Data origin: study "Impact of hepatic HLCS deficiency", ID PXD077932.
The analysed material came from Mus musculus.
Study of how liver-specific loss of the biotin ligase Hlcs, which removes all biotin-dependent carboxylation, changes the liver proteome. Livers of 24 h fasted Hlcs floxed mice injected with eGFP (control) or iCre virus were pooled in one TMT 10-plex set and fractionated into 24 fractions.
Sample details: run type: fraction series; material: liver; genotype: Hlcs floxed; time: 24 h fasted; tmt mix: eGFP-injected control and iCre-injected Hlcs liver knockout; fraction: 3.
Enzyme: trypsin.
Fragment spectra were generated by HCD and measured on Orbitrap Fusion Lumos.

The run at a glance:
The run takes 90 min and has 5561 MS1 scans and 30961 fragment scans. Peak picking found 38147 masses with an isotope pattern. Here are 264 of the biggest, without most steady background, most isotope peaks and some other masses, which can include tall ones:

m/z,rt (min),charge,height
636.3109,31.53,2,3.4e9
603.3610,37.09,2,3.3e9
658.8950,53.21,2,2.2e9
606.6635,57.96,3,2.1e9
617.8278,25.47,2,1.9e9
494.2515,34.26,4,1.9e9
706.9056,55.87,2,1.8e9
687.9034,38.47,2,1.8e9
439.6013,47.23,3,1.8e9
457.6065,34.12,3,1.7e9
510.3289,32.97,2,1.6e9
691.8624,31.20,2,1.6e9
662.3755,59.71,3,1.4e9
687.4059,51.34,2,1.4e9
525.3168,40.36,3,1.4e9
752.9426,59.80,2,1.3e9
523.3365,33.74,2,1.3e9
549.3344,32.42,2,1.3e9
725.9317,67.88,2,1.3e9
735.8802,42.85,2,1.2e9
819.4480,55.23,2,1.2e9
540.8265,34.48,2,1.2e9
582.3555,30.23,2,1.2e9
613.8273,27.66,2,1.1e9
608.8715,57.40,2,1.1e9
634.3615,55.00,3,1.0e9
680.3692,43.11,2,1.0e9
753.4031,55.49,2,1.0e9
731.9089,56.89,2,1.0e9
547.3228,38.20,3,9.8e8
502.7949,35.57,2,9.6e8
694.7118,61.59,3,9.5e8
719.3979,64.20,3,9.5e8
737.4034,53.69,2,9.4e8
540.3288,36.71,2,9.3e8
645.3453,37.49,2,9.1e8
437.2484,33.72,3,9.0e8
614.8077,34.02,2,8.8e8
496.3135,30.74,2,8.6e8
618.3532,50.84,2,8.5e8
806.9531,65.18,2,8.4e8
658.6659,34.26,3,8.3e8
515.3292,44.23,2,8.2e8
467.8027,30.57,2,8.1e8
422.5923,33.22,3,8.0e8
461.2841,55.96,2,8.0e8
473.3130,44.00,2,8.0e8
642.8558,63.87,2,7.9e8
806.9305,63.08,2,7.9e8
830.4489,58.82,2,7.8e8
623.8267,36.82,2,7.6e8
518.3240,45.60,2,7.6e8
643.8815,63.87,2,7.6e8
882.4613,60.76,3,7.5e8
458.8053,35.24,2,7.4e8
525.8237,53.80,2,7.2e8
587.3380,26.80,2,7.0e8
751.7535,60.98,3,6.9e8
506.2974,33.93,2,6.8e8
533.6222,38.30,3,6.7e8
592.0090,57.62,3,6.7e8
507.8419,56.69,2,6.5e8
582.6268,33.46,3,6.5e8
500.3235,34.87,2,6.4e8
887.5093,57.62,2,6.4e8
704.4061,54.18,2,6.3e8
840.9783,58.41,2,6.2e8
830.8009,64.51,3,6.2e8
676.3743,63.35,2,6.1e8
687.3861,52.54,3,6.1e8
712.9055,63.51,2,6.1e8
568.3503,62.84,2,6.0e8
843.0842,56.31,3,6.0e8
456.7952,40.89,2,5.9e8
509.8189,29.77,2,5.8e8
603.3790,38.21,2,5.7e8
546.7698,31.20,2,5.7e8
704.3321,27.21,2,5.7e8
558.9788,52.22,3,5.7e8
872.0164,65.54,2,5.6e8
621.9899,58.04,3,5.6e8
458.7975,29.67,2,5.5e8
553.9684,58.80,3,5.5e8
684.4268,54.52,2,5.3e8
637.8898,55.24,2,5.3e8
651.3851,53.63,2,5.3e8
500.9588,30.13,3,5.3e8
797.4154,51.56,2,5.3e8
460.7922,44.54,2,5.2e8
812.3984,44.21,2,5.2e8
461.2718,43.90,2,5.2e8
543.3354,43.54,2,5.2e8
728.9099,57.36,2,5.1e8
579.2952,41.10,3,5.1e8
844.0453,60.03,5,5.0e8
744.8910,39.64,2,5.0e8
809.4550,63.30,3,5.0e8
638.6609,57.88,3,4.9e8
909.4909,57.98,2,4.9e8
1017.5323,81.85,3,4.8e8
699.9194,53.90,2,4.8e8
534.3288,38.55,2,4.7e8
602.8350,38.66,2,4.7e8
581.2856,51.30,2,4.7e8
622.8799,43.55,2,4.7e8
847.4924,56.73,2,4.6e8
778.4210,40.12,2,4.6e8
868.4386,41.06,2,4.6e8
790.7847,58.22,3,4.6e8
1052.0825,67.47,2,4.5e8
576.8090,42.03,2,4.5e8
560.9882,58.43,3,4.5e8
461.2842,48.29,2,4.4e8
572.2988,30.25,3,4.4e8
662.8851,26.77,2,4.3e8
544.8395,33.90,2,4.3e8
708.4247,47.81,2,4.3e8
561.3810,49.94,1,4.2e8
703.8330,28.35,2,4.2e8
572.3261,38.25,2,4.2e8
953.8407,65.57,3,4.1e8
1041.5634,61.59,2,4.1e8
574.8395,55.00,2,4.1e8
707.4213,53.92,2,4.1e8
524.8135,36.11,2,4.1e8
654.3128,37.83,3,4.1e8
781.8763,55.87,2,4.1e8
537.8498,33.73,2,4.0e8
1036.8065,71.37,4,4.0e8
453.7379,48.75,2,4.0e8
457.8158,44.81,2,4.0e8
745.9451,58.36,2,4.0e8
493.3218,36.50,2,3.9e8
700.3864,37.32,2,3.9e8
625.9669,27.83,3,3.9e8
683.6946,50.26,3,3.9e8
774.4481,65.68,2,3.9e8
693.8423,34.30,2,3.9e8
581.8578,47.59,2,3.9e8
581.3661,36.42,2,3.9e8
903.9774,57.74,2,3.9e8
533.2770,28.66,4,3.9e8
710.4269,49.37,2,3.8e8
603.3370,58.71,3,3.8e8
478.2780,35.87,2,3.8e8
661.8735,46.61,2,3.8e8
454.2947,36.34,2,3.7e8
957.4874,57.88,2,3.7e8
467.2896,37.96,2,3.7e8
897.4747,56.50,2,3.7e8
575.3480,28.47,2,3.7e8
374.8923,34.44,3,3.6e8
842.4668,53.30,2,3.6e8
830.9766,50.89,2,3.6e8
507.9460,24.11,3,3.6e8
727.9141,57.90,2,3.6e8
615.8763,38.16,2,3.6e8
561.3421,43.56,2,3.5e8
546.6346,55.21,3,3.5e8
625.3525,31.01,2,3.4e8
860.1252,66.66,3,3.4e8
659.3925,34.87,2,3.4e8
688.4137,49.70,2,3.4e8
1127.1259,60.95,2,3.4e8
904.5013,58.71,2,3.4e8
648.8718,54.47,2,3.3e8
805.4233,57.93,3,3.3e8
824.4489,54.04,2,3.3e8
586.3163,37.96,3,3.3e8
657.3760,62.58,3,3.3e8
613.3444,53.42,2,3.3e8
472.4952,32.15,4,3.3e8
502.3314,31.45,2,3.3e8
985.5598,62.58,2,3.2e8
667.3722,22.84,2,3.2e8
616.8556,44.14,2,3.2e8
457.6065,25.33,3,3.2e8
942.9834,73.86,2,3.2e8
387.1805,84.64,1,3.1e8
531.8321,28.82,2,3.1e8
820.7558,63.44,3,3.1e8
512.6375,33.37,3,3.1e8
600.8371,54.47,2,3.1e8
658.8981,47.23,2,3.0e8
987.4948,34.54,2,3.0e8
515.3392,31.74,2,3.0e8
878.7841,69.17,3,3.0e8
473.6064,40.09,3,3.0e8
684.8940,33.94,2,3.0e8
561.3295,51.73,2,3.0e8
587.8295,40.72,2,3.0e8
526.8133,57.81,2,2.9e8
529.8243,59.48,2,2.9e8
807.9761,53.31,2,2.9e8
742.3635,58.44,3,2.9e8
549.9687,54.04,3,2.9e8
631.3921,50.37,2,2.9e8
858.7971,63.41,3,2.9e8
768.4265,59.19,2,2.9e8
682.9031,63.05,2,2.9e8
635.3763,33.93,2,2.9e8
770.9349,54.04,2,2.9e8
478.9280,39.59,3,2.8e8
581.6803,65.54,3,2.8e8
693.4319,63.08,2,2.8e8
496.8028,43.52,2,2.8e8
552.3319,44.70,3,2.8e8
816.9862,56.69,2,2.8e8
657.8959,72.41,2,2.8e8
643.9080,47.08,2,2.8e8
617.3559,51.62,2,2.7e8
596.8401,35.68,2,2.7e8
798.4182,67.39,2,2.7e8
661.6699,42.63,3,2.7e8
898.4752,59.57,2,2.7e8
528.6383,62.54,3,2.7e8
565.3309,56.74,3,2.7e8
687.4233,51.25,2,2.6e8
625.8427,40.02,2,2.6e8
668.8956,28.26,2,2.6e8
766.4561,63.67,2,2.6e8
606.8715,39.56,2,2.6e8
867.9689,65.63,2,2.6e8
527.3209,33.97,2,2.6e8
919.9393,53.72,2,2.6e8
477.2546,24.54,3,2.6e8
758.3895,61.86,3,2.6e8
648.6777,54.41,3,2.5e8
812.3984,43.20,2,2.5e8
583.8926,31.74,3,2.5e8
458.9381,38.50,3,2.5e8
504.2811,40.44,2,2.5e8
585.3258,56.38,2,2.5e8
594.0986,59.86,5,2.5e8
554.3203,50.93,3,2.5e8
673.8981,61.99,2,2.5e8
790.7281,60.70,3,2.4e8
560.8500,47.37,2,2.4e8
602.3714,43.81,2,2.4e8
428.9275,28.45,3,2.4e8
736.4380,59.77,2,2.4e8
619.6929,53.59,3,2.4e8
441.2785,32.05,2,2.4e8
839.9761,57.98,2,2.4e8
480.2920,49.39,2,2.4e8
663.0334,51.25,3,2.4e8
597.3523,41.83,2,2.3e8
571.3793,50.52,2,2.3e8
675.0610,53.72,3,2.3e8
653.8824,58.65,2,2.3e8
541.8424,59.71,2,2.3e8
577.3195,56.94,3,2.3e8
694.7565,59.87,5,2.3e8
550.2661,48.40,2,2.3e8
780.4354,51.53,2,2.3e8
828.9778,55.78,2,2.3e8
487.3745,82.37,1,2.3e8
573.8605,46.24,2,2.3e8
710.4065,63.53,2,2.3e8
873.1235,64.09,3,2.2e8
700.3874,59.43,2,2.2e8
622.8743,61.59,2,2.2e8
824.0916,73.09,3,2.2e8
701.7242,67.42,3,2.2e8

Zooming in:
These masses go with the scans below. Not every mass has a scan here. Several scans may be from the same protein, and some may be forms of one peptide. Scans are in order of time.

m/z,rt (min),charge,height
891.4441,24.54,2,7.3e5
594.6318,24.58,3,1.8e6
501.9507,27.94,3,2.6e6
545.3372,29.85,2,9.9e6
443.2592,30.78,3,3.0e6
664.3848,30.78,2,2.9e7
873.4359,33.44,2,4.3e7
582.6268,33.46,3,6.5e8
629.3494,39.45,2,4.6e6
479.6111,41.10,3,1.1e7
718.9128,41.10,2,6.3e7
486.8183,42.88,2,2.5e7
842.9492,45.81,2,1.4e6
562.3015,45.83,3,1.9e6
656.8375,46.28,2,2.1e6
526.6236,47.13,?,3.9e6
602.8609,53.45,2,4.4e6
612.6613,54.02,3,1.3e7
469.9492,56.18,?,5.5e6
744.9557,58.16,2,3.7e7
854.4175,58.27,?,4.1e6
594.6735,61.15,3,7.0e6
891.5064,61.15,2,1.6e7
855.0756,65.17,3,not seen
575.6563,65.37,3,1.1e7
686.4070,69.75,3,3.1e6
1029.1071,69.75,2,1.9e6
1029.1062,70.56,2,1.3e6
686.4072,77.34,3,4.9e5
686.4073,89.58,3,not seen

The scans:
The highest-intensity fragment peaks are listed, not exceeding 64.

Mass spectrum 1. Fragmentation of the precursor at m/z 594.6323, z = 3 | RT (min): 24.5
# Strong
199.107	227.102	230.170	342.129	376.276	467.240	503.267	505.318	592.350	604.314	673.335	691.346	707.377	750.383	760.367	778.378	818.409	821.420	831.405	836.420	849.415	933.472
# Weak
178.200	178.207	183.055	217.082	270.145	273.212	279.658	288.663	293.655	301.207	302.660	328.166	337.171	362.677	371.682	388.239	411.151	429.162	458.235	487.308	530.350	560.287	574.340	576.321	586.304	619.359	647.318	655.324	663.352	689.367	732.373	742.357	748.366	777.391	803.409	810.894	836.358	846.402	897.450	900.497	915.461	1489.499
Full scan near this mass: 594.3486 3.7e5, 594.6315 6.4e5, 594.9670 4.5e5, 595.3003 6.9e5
Best hit: (tmt)-ASDTSSAPEDSEK(tmt)
ID confidence: 0.99
Labelled peaks: 199.107 -> PE-CO internal, 217.082 -> DT internal, 227.102 -> PE internal, 230.170 -> tag ion, 273.212 -> a1, 301.207 -> b1, 342.129 -> PED internal, 376.276 -> y1, 388.239 -> b2, 429.162 -> PEDS internal, 458.235 -> y6-H2O^2, 467.240 -> y6^2, 487.308 -> y2-H2O, 503.267 -> b3, 505.318 -> y2, 574.340 -> y3-H2O, 576.321 -> a4, 586.304 -> b4-H2O, 592.350 -> y3, 604.314 -> b4, 663.352 -> a5, 673.335 -> b5-H2O, 689.367 -> y4-H2O, 691.346 -> b5, 707.377 -> y4, 750.383 -> a6, 760.367 -> b6-H2O, 778.378 -> b6, 818.409 -> y5-H2O, 821.420 -> a7, 831.405 -> b7-H2O, 836.420 -> y5, 849.415 -> b7, 915.461 -> y6-H2O, 933.472 -> y6

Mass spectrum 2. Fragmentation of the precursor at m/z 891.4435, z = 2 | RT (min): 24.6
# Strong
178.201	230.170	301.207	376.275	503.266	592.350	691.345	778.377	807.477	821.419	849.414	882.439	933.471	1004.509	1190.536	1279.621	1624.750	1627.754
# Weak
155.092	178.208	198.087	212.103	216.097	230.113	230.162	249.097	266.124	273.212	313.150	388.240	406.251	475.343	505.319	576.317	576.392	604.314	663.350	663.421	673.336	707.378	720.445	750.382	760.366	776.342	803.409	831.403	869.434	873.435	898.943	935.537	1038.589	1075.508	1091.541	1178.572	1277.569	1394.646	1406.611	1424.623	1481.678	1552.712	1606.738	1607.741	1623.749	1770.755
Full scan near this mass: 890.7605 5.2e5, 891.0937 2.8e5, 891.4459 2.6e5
The same neutral mass as scan 1, in a different charge state and at about the same time. Shared peaks include that scan's b5, b6, b7, y1, y2, y3, y4 and y6.
Best hit: (tmt)-ASDTSSAPEDSEK(tmt)
ID confidence: 0.99
Labelled peaks: 230.170 -> tag ion, 273.212 -> a1, 301.207 -> b1, 376.275 -> y1, 388.240 -> b2, 503.266 -> b3, 505.319 -> y2, 576.317 -> a4, 592.350 -> y3, 604.314 -> b4, 663.350 -> a5, 673.336 -> b5-H2O, 691.345 -> b5, 707.378 -> y4, 750.382 -> a6, 760.366 -> b6-H2O, 778.377 -> b6, 821.419 -> a7, 831.403 -> b7-H2O, 849.414 -> b7, 882.439 -> precursor-H2O^2, 933.471 -> y6, 1004.509 -> y7, 1075.508 -> b9, 1091.541 -> y8, 1178.572 -> y9, 1190.536 -> b10, 1277.569 -> b11, 1279.621 -> y10, 1394.646 -> y11, 1406.611 -> b12, 1481.678 -> y12

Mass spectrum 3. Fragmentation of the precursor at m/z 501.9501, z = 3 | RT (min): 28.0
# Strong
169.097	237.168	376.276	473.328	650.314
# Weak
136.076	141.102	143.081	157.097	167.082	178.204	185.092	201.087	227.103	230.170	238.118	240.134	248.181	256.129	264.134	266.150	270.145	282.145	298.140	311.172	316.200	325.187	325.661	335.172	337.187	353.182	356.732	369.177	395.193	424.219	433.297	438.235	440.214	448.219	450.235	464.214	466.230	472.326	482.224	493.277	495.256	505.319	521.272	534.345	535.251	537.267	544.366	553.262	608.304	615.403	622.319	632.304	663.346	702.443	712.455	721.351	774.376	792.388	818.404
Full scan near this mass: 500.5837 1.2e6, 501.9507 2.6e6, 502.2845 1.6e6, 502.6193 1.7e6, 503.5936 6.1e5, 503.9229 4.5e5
Best hit: AAPSPAPAEPAAPK(tmt)
ID confidence: 0.99
Labelled peaks: 141.102 -> AP-CO internal, 143.081 -> b2, 157.097 -> PS-CO internal, 167.082 -> PS-H2O internal, 169.097 -> AP internal, 185.092 -> PS internal, 201.087 -> AE internal, 227.103 -> EP internal, 230.170 -> tag ion, 237.168 -> y2^2, 238.118 -> APS-H2O internal, 240.134 -> b3, 256.129 -> APS internal, 264.134 -> PSP-H2O internal, 266.150 -> PAP internal, 282.145 -> PSP internal, 298.140 -> PAE internal, 337.187 -> PAPA internal, 353.182 -> APSP internal, 356.732 -> y5^2, 369.177 -> APAE internal, 376.276 -> y1, 395.193 -> PAEP internal, 424.219 -> b5, 450.235 -> PSPAP internal, 466.230 -> PAPAE internal, 473.328 -> y2, 495.256 -> b6, 521.272 -> PSPAPA internal, 537.267 -> PAEPAA internal, 544.366 -> y3, 615.403 -> y4, 663.346 -> b8, 712.455 -> y5, 774.376 -> b9-H2O, 792.388 -> b9

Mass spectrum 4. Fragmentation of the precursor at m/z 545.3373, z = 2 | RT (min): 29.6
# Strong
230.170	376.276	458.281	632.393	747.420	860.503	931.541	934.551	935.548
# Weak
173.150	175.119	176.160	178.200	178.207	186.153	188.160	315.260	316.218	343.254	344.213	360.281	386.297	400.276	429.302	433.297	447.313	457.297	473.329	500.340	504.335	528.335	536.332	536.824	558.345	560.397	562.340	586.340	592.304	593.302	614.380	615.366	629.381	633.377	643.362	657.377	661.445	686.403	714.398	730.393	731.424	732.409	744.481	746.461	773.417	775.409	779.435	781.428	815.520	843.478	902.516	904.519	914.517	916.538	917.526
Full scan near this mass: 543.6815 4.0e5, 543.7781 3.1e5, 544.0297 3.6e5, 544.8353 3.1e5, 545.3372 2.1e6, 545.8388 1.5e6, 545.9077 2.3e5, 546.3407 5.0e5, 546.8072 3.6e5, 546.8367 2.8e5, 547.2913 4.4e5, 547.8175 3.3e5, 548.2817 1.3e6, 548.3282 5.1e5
Best hit: (tmt)-VAGAEGK(tmt)
ID confidence: 0.45
Next best: other 0.55
Labelled peaks: 230.170 -> tag ion, 376.276 -> y1, 400.276 -> b2, 429.302 -> a3, 433.297 -> y2, 457.297 -> b3, 500.340 -> a4, 528.335 -> b4, 536.332 -> precursor-H2O^2, 536.824 -> precursor-NH3^2, 562.340 -> y3, 615.366 -> y4-H2O, 629.381 -> a5, 633.377 -> y4, 657.377 -> b5, 686.403 -> a6, 714.398 -> b6

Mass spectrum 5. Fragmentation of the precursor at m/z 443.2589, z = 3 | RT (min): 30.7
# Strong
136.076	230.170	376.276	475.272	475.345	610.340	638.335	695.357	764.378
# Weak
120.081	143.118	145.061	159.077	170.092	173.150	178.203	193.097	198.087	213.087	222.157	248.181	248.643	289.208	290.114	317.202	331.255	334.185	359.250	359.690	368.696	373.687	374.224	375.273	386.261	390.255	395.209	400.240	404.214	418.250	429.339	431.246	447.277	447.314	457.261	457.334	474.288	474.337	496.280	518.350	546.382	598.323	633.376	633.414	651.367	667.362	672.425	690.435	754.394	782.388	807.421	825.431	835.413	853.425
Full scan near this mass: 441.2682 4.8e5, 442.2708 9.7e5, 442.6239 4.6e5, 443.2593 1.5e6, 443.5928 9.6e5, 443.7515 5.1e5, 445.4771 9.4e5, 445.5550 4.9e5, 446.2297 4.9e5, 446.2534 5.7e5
Best hit: (tmt)-STGYGSAVK(tmt)
ID confidence: 0.99
Labelled peaks: 136.076 -> Y immonium, 145.061 -> GS internal, 159.077 -> TG internal, 230.170 -> tag ion, 289.208 -> a1, 317.202 -> b1, 359.250 -> y1-NH3, 376.276 -> y1, 390.255 -> a2, 400.240 -> b2-H2O, 418.250 -> b2, 447.277 -> a3, 457.261 -> b3-H2O, 457.334 -> y2-H2O, 475.272 -> b3, 475.345 -> y2, 546.382 -> y3, 610.340 -> a4, 633.414 -> y4, 638.335 -> b4, 667.362 -> a5, 672.425 -> y5-H2O, 690.435 -> y5, 695.357 -> b5, 754.394 -> a6, 764.378 -> b6-H2O, 782.388 -> b6, 825.431 -> a7, 835.413 -> b7-H2O, 853.425 -> b7

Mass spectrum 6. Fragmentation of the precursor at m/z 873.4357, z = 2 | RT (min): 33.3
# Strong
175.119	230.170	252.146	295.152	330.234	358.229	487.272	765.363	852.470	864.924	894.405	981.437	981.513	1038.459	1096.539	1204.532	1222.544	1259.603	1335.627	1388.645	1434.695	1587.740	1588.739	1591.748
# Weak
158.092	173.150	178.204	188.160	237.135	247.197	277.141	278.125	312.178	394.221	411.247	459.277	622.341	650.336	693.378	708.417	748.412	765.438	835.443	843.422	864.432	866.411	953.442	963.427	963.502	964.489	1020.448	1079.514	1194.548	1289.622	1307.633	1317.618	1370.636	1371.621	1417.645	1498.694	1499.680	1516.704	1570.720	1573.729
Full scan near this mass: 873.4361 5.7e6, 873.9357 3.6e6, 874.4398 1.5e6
Best hit: (tmt)-QEYDESGPSIVHR
ID confidence: 0.99
Labelled peaks: 158.092 -> y1-NH3, 175.119 -> y1, 230.170 -> tag ion, 237.135 -> VH internal, 295.152 -> y2-NH3, 312.178 -> y2, 330.234 -> a1, 358.229 -> b1, 394.221 -> y3-NH3, 411.247 -> y3, 459.277 -> a2, 487.272 -> b2, 622.341 -> a3, 650.336 -> b3, 708.417 -> y6, 748.412 -> y7-NH3, 765.363 -> b4, 765.438 -> y7, 835.443 -> y8-NH3, 852.470 -> y8, 864.432 -> precursor-H2O^2, 864.924 -> precursor-NH3^2, 866.411 -> a5, 894.405 -> b5, 953.442 -> a6, 963.427 -> b6-H2O, 963.502 -> y9-H2O, 964.489 -> y9-NH3, 981.437 -> b6, 981.513 -> y9, 1020.448 -> b7-H2O, 1038.459 -> b7, 1079.514 -> y10-NH3, 1096.539 -> y10, 1194.548 -> a9, 1204.532 -> b9-H2O, 1222.544 -> b9, 1259.603 -> y11, 1307.633 -> a10, 1317.618 -> b10-H2O, 1335.627 -> b10, 1370.636 -> y12-H2O, 1371.621 -> y12-NH3, 1388.645 -> y12, 1434.695 -> b11

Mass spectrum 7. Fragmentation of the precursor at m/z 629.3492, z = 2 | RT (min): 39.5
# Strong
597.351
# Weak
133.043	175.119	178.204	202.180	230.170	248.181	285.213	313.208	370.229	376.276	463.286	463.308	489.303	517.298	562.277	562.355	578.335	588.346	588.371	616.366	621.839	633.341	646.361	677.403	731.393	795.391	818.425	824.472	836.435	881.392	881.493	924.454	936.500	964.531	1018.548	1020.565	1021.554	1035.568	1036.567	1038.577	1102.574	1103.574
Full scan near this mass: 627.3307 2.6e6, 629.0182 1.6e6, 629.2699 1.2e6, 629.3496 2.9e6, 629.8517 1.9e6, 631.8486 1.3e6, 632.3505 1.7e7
Best hit: (tmt)-M(ox)GFVDSK(tmt)
ID confidence: 0.99
Labelled peaks: 230.170 -> tag ion, 370.229 -> b2-CH4SO, 376.276 -> y1, 463.308 -> y2, 517.298 -> b3-CH4SO, 578.335 -> y3, 597.351 -> precursor-CH4SO^2, 616.366 -> b4-CH4SO, 677.403 -> y4, 731.393 -> b5-CH4SO, 795.391 -> b5, 818.425 -> b6-CH4SO, 824.472 -> y5, 881.493 -> y6

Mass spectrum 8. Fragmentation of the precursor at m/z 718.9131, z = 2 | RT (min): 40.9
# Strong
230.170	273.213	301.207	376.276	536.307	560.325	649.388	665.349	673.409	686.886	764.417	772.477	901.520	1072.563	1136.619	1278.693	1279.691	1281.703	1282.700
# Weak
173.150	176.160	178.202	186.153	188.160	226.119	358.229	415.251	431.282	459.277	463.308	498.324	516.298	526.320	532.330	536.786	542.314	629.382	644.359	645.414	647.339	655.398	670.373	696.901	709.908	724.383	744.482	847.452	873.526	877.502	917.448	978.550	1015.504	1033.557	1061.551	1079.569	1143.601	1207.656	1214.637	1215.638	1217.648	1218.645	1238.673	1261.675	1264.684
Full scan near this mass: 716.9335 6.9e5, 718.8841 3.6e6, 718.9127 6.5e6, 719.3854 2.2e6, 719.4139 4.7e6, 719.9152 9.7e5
Best hit: (tmt)-AGTTLVEC(cam)K(tmt)
ID confidence: 0.99
Labelled peaks: 230.170 -> tag ion, 273.213 -> a1, 301.207 -> b1, 358.229 -> b2, 376.276 -> y1, 431.282 -> a3, 459.277 -> b3, 532.330 -> a4, 536.307 -> y2, 542.314 -> b4-H2O, 560.325 -> b4, 645.414 -> a5, 647.339 -> y3-H2O, 655.398 -> b5-H2O, 665.349 -> y3, 673.409 -> b5, 709.908 -> precursor-H2O^2, 744.482 -> a6, 764.417 -> y4, 772.477 -> b6, 873.526 -> a7, 877.502 -> y5, 901.520 -> b7, 978.550 -> y6, 1033.557 -> a8, 1061.551 -> b8, 1136.619 -> y8

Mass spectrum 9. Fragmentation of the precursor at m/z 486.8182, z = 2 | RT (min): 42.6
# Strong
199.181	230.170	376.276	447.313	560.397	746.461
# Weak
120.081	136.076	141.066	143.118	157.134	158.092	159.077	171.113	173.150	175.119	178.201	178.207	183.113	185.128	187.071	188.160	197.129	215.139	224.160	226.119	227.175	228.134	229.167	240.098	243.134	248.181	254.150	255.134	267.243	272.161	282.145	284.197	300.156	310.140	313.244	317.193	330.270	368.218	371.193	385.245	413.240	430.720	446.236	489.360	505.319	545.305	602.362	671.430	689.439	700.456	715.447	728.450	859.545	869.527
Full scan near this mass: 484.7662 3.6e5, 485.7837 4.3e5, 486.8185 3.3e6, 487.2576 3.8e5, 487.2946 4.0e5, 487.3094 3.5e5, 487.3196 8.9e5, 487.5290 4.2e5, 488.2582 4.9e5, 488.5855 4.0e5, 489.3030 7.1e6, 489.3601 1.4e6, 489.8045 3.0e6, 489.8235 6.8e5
Best hit: LIGELAK(tmt)
ID confidence: 0.99
Labelled peaks: 143.118 -> IG-CO internal, 157.134 -> LA-CO internal, 159.077 -> GE-CO internal, 171.113 -> IG internal, 185.128 -> LA internal, 187.071 -> GE internal, 199.181 -> a2, 215.139 -> EL-CO internal, 227.175 -> b2, 230.170 -> tag ion, 243.134 -> EL internal, 282.145 -> IGE-H2O internal, 284.197 -> b3, 300.156 -> IGE internal, 371.193 -> GELA internal, 376.276 -> y1, 385.245 -> a4, 413.240 -> b4, 447.313 -> y2, 560.397 -> y3, 671.430 -> y4-H2O, 689.439 -> y4, 728.450 -> y5-H2O, 746.461 -> y5, 859.545 -> y6

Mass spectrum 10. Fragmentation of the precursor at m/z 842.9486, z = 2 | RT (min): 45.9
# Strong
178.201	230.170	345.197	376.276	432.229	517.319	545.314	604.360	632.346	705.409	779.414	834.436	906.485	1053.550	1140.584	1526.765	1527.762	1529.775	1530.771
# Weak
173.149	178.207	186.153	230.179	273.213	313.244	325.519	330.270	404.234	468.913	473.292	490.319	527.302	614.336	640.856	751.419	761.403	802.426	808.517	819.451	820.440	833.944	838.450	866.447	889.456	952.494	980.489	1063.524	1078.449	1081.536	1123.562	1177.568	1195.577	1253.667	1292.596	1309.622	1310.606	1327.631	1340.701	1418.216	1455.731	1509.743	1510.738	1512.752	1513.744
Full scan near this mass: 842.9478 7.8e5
Best hit: (tmt)-DSLSFSNTNNK(tmt)
ID confidence: 0.99
Labelled peaks: 230.170 -> tag ion, 345.197 -> b1, 376.276 -> y1, 404.234 -> a2, 432.229 -> b2, 473.292 -> y2-NH3, 490.319 -> y2, 517.319 -> a3, 527.302 -> b3-H2O, 545.314 -> b3, 604.360 -> y3, 614.336 -> b4-H2O, 632.346 -> b4, 705.409 -> y4, 751.419 -> a5, 761.403 -> b5-H2O, 779.414 -> b5, 802.426 -> y5-NH3, 819.451 -> y5, 833.944 -> precursor-H2O^2, 834.436 -> precursor-NH3^2, 838.450 -> a6, 866.447 -> b6, 889.456 -> y6-NH3, 906.485 -> y6, 952.494 -> a7, 980.489 -> b7, 1053.550 -> y7, 1063.524 -> b8-H2O, 1081.536 -> b8, 1123.562 -> y8-NH3, 1140.584 -> y8, 1177.568 -> b9-H2O, 1195.577 -> b9, 1253.667 -> y9, 1292.596 -> b10-NH3, 1309.622 -> b10, 1340.701 -> y10

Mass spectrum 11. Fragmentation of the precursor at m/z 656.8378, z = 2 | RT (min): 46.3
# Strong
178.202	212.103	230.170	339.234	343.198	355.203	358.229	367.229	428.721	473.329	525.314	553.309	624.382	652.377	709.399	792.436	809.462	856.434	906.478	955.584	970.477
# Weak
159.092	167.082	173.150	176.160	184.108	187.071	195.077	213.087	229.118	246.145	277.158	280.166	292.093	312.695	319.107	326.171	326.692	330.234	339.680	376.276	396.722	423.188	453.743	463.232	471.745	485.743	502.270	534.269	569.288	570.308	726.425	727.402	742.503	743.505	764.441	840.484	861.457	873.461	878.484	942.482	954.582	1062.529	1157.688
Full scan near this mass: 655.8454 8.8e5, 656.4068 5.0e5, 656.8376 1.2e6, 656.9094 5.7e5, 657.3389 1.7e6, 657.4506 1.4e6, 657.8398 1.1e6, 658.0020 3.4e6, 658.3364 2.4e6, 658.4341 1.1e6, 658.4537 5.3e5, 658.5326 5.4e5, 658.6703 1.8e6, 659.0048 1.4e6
Best hit: (tmt)-HWVGM(ox)NPNL
ID confidence: 0.99
Labelled peaks: 159.092 -> W immonium, 184.108 -> NP-CO internal, 212.103 -> NP internal, 229.118 -> y2-NH3, 230.170 -> tag ion, 246.145 -> y2, 319.107 -> GM(ox)N internal, 326.171 -> y3-NH3, 339.234 -> a1, 343.198 -> y3, 355.203 -> b4^2, 367.229 -> b1, 428.721 -> b5^2, 485.743 -> b6^2, 525.314 -> a2, 534.269 -> b7^2, 553.309 -> b2, 624.382 -> a3, 652.377 -> b3, 709.399 -> b4, 792.436 -> b5-CH4SO, 856.434 -> b5, 906.478 -> b6-CH4SO, 942.482 -> a6, 970.477 -> b6

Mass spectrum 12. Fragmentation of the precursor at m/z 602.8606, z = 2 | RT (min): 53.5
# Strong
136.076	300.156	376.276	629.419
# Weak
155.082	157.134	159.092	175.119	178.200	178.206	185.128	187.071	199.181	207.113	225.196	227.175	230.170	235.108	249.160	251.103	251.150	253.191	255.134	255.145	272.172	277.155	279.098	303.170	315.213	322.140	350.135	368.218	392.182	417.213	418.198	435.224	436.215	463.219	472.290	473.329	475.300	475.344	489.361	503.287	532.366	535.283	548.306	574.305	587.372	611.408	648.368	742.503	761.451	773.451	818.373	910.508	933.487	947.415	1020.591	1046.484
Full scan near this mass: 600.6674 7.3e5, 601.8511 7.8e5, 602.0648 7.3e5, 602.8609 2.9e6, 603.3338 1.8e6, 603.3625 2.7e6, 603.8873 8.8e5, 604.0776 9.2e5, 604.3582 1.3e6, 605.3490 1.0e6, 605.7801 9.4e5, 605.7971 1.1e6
Best hit: IADYLPGVK(tmt)
ID confidence: 0.99
Labelled peaks: 136.076 -> Y immonium, 155.082 -> PG internal, 157.134 -> a2, 185.128 -> b2, 187.071 -> AD internal, 230.170 -> tag ion, 249.160 -> YL-CO internal, 251.103 -> DY-CO internal, 277.155 -> YL internal, 279.098 -> DY internal, 300.156 -> b3, 315.213 -> y4^2, 350.135 -> ADY internal, 376.276 -> y1, 392.182 -> DYL internal, 435.224 -> a4, 463.219 -> b4, 475.344 -> y2, 532.366 -> y3, 611.408 -> y4-H2O, 629.419 -> y4, 742.503 -> y5, 1020.591 -> y7

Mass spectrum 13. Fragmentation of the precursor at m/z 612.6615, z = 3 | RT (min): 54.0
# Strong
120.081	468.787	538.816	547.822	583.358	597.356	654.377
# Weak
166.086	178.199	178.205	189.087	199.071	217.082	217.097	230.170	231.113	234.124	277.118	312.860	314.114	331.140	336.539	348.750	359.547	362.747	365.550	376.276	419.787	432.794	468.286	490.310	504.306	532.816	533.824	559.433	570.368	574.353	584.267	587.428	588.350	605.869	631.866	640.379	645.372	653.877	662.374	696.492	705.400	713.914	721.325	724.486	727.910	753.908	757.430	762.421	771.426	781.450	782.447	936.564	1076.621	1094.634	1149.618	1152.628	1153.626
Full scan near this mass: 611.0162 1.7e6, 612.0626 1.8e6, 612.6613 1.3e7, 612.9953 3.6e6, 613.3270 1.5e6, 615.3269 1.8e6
Best hit: (tmt)-K(tmt)HPDASVNFSEF
ID confidence: 0.99
Labelled peaks: 120.081 -> F immonium, 166.086 -> y1, 189.087 -> SE-CO internal, 199.071 -> SE-H2O internal, 217.082 -> SE internal, 230.170 -> tag ion, 277.118 -> y2-H2O, 362.747 -> b2^2, 468.787 -> b4^2, 504.306 -> b5^2, 538.816 -> b6-H2O^2, 547.822 -> b6^2, 559.433 -> a1, 584.267 -> PDASVN internal, 587.428 -> b1, 588.350 -> b7-H2O^2, 597.356 -> b7^2, 645.372 -> b8-H2O^2, 654.377 -> b8^2, 696.492 -> a2, 724.486 -> b2, 727.910 -> b9^2, 762.421 -> b10-H2O^2, 771.426 -> b10^2, 936.564 -> b4, 1076.621 -> b6-H2O, 1094.634 -> b6

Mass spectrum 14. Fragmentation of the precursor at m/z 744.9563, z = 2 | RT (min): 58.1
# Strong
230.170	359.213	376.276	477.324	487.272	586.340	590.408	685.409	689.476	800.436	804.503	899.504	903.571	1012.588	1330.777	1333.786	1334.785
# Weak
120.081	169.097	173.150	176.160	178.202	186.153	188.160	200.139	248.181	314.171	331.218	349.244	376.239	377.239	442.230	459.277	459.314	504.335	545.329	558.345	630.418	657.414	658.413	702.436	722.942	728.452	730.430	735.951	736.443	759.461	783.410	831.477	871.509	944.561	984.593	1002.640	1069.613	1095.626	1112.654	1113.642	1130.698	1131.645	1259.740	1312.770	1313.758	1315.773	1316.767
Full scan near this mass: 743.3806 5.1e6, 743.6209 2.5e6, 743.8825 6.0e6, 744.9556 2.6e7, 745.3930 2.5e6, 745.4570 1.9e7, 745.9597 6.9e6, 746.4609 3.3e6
Best hit: (tmt)-EQVVDVLTK(tmt)
ID confidence: 0.99
Labelled peaks: 230.170 -> tag ion, 314.171 -> VVD internal, 331.218 -> a1, 359.213 -> b1, 376.276 -> y1, 442.230 -> QVVD internal, 459.277 -> a2, 459.314 -> y2-H2O, 477.324 -> y2, 487.272 -> b2, 558.345 -> a3, 586.340 -> b3, 590.408 -> y3, 657.414 -> a4, 685.409 -> b4, 689.476 -> y4, 735.951 -> precursor-H2O^2, 736.443 -> precursor-NH3^2, 783.410 -> b5-NH3, 800.436 -> b5, 804.503 -> y5, 871.509 -> a6, 899.504 -> b6, 903.571 -> y6, 984.593 -> a7, 1002.640 -> y7, 1012.588 -> b7, 1095.626 -> b8-H2O, 1113.642 -> b8, 1130.698 -> y8
Probable co-eluting peptide: (tmt)-FPALTPEQK(tmt) (2+, m/z 744.94): 504.335 -> y2, 545.329 -> b3, 658.413 -> b4, 730.430 -> y4, 759.461 -> b5, 831.477 -> y5, 944.561 -> y6, 1112.654 -> y8

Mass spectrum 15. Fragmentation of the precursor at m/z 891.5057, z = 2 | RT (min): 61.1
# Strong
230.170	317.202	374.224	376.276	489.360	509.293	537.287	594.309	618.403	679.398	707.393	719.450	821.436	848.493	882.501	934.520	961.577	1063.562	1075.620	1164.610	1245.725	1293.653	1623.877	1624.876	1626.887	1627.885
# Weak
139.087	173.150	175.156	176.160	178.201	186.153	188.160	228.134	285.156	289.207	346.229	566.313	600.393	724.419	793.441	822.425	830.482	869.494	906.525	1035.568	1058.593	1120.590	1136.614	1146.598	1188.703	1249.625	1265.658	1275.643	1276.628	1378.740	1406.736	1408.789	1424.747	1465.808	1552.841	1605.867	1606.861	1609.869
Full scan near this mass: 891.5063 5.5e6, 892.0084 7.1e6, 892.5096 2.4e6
Best hit: (tmt)-SGYGLNLETELK(tmt)
ID confidence: 0.99
Labelled peaks: 228.134 -> LN internal, 230.170 -> tag ion, 285.156 -> GLN internal, 289.207 -> a1, 317.202 -> b1, 346.229 -> a2, 374.224 -> b2, 376.276 -> y1, 489.360 -> y2, 509.293 -> a3, 537.287 -> b3, 566.313 -> a4, 594.309 -> b4, 600.393 -> y3-H2O, 618.403 -> y3, 679.398 -> a5, 707.393 -> b5, 719.450 -> y4, 793.441 -> a6, 821.436 -> b6, 830.482 -> y5-H2O, 848.493 -> y5, 882.501 -> precursor-H2O^2, 906.525 -> a7, 934.520 -> b7, 961.577 -> y6, 1035.568 -> a8, 1058.593 -> y7-NH3, 1063.562 -> b8, 1075.620 -> y7, 1136.614 -> a9, 1146.598 -> b9-H2O, 1164.610 -> b9, 1188.703 -> y8, 1245.725 -> y9, 1265.658 -> a10, 1275.643 -> b10-H2O, 1276.628 -> b10-NH3, 1293.653 -> b10, 1378.740 -> a11, 1406.736 -> b11, 1408.789 -> y10, 1465.808 -> y11

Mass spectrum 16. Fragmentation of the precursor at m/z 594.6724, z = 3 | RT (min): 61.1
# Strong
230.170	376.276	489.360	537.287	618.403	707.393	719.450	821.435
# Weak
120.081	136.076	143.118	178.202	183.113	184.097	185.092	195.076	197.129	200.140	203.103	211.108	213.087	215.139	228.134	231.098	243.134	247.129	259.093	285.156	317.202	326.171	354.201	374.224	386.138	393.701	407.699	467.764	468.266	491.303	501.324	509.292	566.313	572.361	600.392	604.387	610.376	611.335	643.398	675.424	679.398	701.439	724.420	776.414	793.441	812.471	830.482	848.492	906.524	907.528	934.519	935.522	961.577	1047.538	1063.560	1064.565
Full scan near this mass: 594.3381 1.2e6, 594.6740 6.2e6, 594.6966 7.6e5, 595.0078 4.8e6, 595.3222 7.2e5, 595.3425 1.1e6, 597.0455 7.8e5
Same neutral mass as scan 15, at another charge and at about the same time. Shared peaks include scan 15's b7, b8, y1, y2, y3, y4, y5 and y6.
Best hit: (tmt)-SGYGLNLETELK(tmt)
ID confidence: 0.99
Labelled peaks: 136.076 -> Y immonium, 200.140 -> LN-CO internal, 203.103 -> ET-CO internal, 213.087 -> ET-H2O internal, 215.139 -> LE-CO internal, 228.134 -> LN internal, 230.170 -> tag ion, 231.098 -> ET internal, 243.134 -> LE internal, 285.156 -> GLN internal, 317.202 -> b1, 374.224 -> b2, 376.276 -> y1, 489.360 -> y2, 509.292 -> a3, 537.287 -> b3, 600.392 -> y3-H2O, 618.403 -> y3, 679.398 -> a5, 701.439 -> y4-H2O, 707.393 -> b5, 719.450 -> y4, 793.441 -> a6, 821.435 -> b6, 830.482 -> y5-H2O, 848.492 -> y5, 906.524 -> a7, 934.519 -> b7, 961.577 -> y6, 1063.560 -> b8

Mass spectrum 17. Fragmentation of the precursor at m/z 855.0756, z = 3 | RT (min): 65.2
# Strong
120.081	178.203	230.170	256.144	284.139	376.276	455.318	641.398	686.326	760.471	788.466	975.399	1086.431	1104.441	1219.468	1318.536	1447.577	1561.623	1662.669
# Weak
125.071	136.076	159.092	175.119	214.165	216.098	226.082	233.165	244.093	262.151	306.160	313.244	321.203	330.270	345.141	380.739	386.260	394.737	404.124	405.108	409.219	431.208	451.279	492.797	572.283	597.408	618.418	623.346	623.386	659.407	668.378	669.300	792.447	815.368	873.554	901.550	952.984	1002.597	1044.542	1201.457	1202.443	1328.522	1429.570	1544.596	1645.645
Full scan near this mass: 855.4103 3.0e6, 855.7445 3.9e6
Best hit: K(tmt)PWFLTNEVDEC(cam)ENYFSR
ID confidence: 0.95
Labelled peaks: 120.081 -> F immonium, 136.076 -> Y immonium, 159.092 -> W immonium, 175.119 -> y1, 216.098 -> TN internal, 226.082 -> NE-H2O internal, 230.170 -> tag ion, 244.093 -> NE internal, 256.144 -> PW-CO internal, 262.151 -> y2, 284.139 -> PW internal, 321.203 -> b3^2, 330.270 -> a1, 345.141 -> TNE internal, 394.737 -> b4^2, 404.124 -> C(cam)EN internal, 405.108 -> DEC(cam) internal, 409.219 -> y3, 431.208 -> PWF internal, 451.279 -> b5^2, 455.318 -> b2, 492.797 -> b6-H2O^2, 572.283 -> y4, 623.346 -> b8^2, 623.386 -> b3-H2O, 641.398 -> b3, 669.300 -> y5-NH3, 686.326 -> y5, 760.471 -> a4, 788.466 -> b4, 815.368 -> y6, 873.554 -> a5, 901.550 -> b5, 975.399 -> y7, 1002.597 -> b6, 1086.431 -> y8-H2O, 1104.441 -> y8, 1201.457 -> y9-H2O, 1202.443 -> y9-NH3, 1219.468 -> y9, 1318.536 -> y10, 1429.570 -> y11-H2O, 1447.577 -> y11, 1544.596 -> y12-NH3, 1561.623 -> y12, 1645.645 -> y13-NH3, 1662.669 -> y13

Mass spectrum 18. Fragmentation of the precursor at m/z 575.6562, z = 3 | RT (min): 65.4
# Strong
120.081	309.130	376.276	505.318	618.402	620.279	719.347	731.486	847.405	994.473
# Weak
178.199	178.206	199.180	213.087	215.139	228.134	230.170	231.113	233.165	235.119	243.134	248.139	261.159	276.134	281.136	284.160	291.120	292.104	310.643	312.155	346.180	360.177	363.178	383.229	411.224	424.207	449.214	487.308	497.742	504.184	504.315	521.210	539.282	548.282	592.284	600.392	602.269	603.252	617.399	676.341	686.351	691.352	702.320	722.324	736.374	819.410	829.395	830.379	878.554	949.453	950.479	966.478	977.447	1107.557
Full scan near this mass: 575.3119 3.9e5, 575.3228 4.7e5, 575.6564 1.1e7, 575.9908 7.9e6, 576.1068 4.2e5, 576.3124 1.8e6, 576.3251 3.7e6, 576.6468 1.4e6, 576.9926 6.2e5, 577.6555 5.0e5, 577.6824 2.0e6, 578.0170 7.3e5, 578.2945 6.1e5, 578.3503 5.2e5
Best hit: NGHPDVVQFLLEK(tmt)
ID confidence: 0.99
Labelled peaks: 120.081 -> F immonium, 213.087 -> PD internal, 215.139 -> LE-CO internal, 228.134 -> VQ internal, 230.170 -> tag ion, 233.165 -> FL-CO internal, 235.119 -> HP internal, 243.134 -> LE internal, 248.139 -> QF-CO internal, 261.159 -> FL internal, 276.134 -> QF internal, 281.136 -> a3, 291.120 -> b3-H2O, 292.104 -> b3-NH3, 309.130 -> b3, 310.643 -> b6^2, 312.155 -> PDV internal, 360.177 -> b7^2, 376.276 -> y1, 411.224 -> PDVV internal, 424.207 -> b8^2, 449.214 -> HPDV internal, 487.308 -> y2-H2O, 497.742 -> b9^2, 504.184 -> b5-NH3, 505.318 -> y2, 521.210 -> b5, 539.282 -> PDVVQ internal, 592.284 -> a6, 600.392 -> y3-H2O, 602.269 -> b6-H2O, 603.252 -> b6-NH3, 618.402 -> y3, 620.279 -> b6, 686.351 -> PDVVQF internal, 691.352 -> a7, 702.320 -> b7-NH3, 719.347 -> b7, 731.486 -> y4, 819.410 -> a8, 829.395 -> b8-H2O, 830.379 -> b8-NH3, 847.405 -> b8, 878.554 -> y5, 966.478 -> a9, 977.447 -> b9-NH3, 994.473 -> b9, 1107.557 -> b10

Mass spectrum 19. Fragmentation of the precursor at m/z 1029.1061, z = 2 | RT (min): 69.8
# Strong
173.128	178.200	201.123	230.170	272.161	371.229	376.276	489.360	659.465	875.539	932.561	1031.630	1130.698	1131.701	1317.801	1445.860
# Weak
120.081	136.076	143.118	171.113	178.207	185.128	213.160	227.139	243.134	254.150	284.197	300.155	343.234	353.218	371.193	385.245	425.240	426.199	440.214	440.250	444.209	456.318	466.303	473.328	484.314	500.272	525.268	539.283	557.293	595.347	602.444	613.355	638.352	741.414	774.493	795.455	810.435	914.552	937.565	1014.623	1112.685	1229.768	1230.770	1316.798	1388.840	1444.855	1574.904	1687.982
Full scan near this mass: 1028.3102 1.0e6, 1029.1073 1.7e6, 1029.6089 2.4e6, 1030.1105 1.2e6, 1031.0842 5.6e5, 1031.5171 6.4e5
Best hit: SLAVLEGASVVVGTDGLIK(tmt)
ID confidence: 0.99
Labelled peaks: 143.118 -> AV-CO internal, 171.113 -> AV internal, 173.128 -> a2, 185.128 -> LA internal, 201.123 -> b2, 213.160 -> VL internal, 230.170 -> tag ion, 243.134 -> LE internal, 254.150 -> b3-H2O, 272.161 -> b3, 284.197 -> LAV internal, 300.155 -> LEG internal, 343.234 -> a4, 353.218 -> b4-H2O, 371.193 -> LEGA internal, 371.229 -> b4, 376.276 -> y1, 385.245 -> SVVV internal, 456.318 -> a5, 466.303 -> b5-H2O, 484.314 -> b5, 489.360 -> y2, 595.347 -> b6-H2O, 602.444 -> y3, 613.355 -> b6, 659.465 -> y4, 741.414 -> b8, 774.493 -> y5, 810.435 -> b9-H2O, 875.539 -> y6, 914.552 -> y7-H2O, 932.561 -> y7, 1031.630 -> y8, 1112.685 -> y9-H2O, 1130.698 -> y9, 1131.701 -> y9 13C, 1229.768 -> y10, 1230.770 -> y10 13C, 1316.798 -> y11, 1444.855 -> y13

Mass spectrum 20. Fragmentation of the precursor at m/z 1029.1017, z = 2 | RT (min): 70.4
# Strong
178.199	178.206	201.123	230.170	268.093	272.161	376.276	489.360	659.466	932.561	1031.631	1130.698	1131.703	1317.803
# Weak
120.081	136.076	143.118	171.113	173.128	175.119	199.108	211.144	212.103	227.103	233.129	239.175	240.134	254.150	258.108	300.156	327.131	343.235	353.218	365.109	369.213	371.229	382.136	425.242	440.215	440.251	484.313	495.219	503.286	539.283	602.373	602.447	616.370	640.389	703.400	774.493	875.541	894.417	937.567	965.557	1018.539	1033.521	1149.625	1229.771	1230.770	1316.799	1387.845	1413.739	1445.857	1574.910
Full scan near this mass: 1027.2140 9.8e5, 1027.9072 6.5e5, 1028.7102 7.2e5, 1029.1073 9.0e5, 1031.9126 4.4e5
The same precursor as scan 19. Shared peaks include that scan's y4, y5, y6, y7, y8, y9, y10 and y11.
Best hit: SLAVLEGASVVVGTDGLIK(tmt)
ID confidence: 0.99
Labelled peaks: 143.118 -> AV-CO internal, 171.113 -> AV internal, 173.128 -> a2, 201.123 -> b2, 230.170 -> tag ion, 254.150 -> b3-H2O, 258.108 -> EGA internal, 272.161 -> b3, 300.156 -> LEG internal, 343.235 -> a4, 353.218 -> b4-H2O, 371.229 -> b4, 376.276 -> y1, 484.313 -> b5, 489.360 -> y2, 602.447 -> y3, 659.466 -> y4, 774.493 -> y5, 875.541 -> y6, 932.561 -> y7, 1031.631 -> y8, 1130.698 -> y9, 1131.703 -> y9 13C, 1229.771 -> y10, 1230.770 -> y10 13C, 1316.799 -> y11, 1387.845 -> y12

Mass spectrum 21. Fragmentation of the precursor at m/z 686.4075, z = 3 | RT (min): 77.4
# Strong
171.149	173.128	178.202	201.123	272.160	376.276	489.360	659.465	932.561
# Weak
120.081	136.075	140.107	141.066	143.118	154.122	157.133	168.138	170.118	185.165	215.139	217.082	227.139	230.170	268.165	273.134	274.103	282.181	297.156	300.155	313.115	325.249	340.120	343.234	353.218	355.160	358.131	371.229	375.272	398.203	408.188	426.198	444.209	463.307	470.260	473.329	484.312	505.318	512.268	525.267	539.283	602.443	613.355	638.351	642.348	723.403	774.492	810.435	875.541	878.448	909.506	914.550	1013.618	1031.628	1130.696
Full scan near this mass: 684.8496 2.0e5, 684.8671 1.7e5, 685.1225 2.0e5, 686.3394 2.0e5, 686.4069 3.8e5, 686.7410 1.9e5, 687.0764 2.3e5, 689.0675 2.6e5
Same neutral mass as scan 19, in a different charge state, but 8 min later. Shared peaks include that scan's y2, y3, y4, y5, y6, y7, y8 and y9.
Best hit: SLAVLEGASVVVGTDGLIK(tmt)
ID confidence: 0.99
Labelled peaks: 173.128 -> a2, 201.123 -> b2, 217.082 -> TD internal, 230.170 -> tag ion, 272.160 -> b3, 274.103 -> GTD internal, 300.155 -> LEG internal, 343.234 -> a4, 353.218 -> b4-H2O, 371.229 -> b4, 376.276 -> y1, 484.312 -> b5, 489.360 -> y2, 602.443 -> y3, 613.355 -> b6, 659.465 -> y4, 723.403 -> b8-H2O, 774.492 -> y5, 810.435 -> b9-H2O, 875.541 -> y6, 909.506 -> b10-H2O, 914.550 -> y7-H2O, 932.561 -> y7, 1013.618 -> y8-H2O, 1031.628 -> y8, 1130.696 -> y9

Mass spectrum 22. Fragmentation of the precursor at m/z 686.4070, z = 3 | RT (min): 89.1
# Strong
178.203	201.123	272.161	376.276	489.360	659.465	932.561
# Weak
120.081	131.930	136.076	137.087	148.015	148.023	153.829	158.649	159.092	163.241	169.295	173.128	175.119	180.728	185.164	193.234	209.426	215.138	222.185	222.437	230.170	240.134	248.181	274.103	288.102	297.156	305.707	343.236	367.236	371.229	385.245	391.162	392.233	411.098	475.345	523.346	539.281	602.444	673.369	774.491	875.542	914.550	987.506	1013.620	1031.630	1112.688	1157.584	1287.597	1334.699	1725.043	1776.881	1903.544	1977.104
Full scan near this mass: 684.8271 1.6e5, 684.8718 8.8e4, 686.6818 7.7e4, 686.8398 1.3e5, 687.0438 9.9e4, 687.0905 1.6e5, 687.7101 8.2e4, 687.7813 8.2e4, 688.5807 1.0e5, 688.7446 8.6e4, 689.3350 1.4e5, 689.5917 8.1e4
Same precursor as scan 21, but 12 min later. Recurring here: that scan's y1, y2, y3, y4, y5, y6, y7 and y8.
Best hit: SLAVLEGASVVVGTDGLIK(tmt)
ID confidence: 0.99
Labelled peaks: 173.128 -> a2, 201.123 -> b2, 230.170 -> tag ion, 272.161 -> b3, 274.103 -> GTD internal, 343.236 -> a4, 371.229 -> b4, 376.276 -> y1, 385.245 -> SVVV internal, 489.360 -> y2, 602.444 -> y3, 659.465 -> y4, 774.491 -> y5, 875.542 -> y6, 914.550 -> y7-H2O, 932.561 -> y7, 1013.620 -> y8-H2O, 1031.630 -> y8, 1112.688 -> y9-H2O

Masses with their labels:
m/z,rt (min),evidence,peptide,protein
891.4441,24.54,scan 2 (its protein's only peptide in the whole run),(tmt)-ASDTSSAPEDSEK(tmt),Slc20a2 (rests on one peptide)
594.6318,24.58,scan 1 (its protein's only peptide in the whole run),(tmt)-ASDTSSAPEDSEK(tmt),Slc20a2 (rests on one peptide)
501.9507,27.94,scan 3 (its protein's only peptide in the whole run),AAPSPAPAEPAAPK(tmt),Bag3 (rests on one peptide)
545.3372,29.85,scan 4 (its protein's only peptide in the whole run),(tmt)-VAGAEGK(tmt) (only a guess),"Dnah8, if the peptide is right (rests on one peptide)"
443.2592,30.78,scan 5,(tmt)-STGYGSAVK(tmt),Adh1
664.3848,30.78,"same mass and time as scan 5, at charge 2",(tmt)-STGYGSAVK(tmt),Adh1
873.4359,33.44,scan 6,(tmt)-QEYDESGPSIVHR,Actb (or a close relative)
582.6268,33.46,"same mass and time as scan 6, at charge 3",(tmt)-QEYDESGPSIVHR,Actb (or a close relative)
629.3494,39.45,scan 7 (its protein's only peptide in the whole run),(tmt)-M(ox)GFVDSK(tmt),Dpp4 (rests on one peptide)
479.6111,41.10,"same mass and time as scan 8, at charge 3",(tmt)-AGTTLVEC(cam)K(tmt),Amdhd1
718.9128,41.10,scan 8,(tmt)-AGTTLVEC(cam)K(tmt),Amdhd1
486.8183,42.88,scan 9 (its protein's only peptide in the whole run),LIGELAK(tmt),S100a13 (rests on one peptide)
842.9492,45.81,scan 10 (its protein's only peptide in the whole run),(tmt)-DSLSFSNTNNK(tmt),C1qa (rests on one peptide)
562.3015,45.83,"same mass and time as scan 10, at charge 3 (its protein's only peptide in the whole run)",(tmt)-DSLSFSNTNNK(tmt),C1qa (rests on one peptide)
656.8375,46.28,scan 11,(tmt)-HWVGM(ox)NPNL,Nudt12
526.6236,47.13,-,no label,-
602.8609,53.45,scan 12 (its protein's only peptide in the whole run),IADYLPGVK(tmt),Slc16a10 (rests on one peptide)
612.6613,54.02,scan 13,(tmt)-K(tmt)HPDASVNFSEF,Hmgb1
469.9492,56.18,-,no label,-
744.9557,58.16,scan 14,(tmt)-EQVVDVLTK(tmt),Nudt12
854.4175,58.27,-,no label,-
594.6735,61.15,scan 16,(tmt)-SGYGLNLETELK(tmt),Amdhd1
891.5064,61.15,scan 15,(tmt)-SGYGLNLETELK(tmt),Amdhd1
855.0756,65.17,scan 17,K(tmt)PWFLTNEVDEC(cam)ENYFSR,Nudt12
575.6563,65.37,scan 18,NGHPDVVQFLLEK(tmt),Nudt12
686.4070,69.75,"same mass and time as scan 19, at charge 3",SLAVLEGASVVVGTDGLIK(tmt),Amdhd1
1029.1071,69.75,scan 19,SLAVLEGASVVVGTDGLIK(tmt),Amdhd1
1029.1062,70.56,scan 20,SLAVLEGASVVVGTDGLIK(tmt),Amdhd1
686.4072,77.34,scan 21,SLAVLEGASVVVGTDGLIK(tmt),Amdhd1
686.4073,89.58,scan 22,SLAVLEGASVVVGTDGLIK(tmt),Amdhd1

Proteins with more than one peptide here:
- Scans 8, 15, 16, 19, 20, 21 and 22: 3 peptides of Probable imidazolonepropionase (Amdhd1, Q9DBA8). These scans cover residues 33-51 and 148-168 of its 426 residues.
- Scans 11, 14, 17 and 18: 4 peptides of NAD-capped RNA hydrolase NUDT12 (Nudt12, Q9DCN1). These scans cover residues 56-68, 106-123, 425-433 and 454-462 of its 462 residues.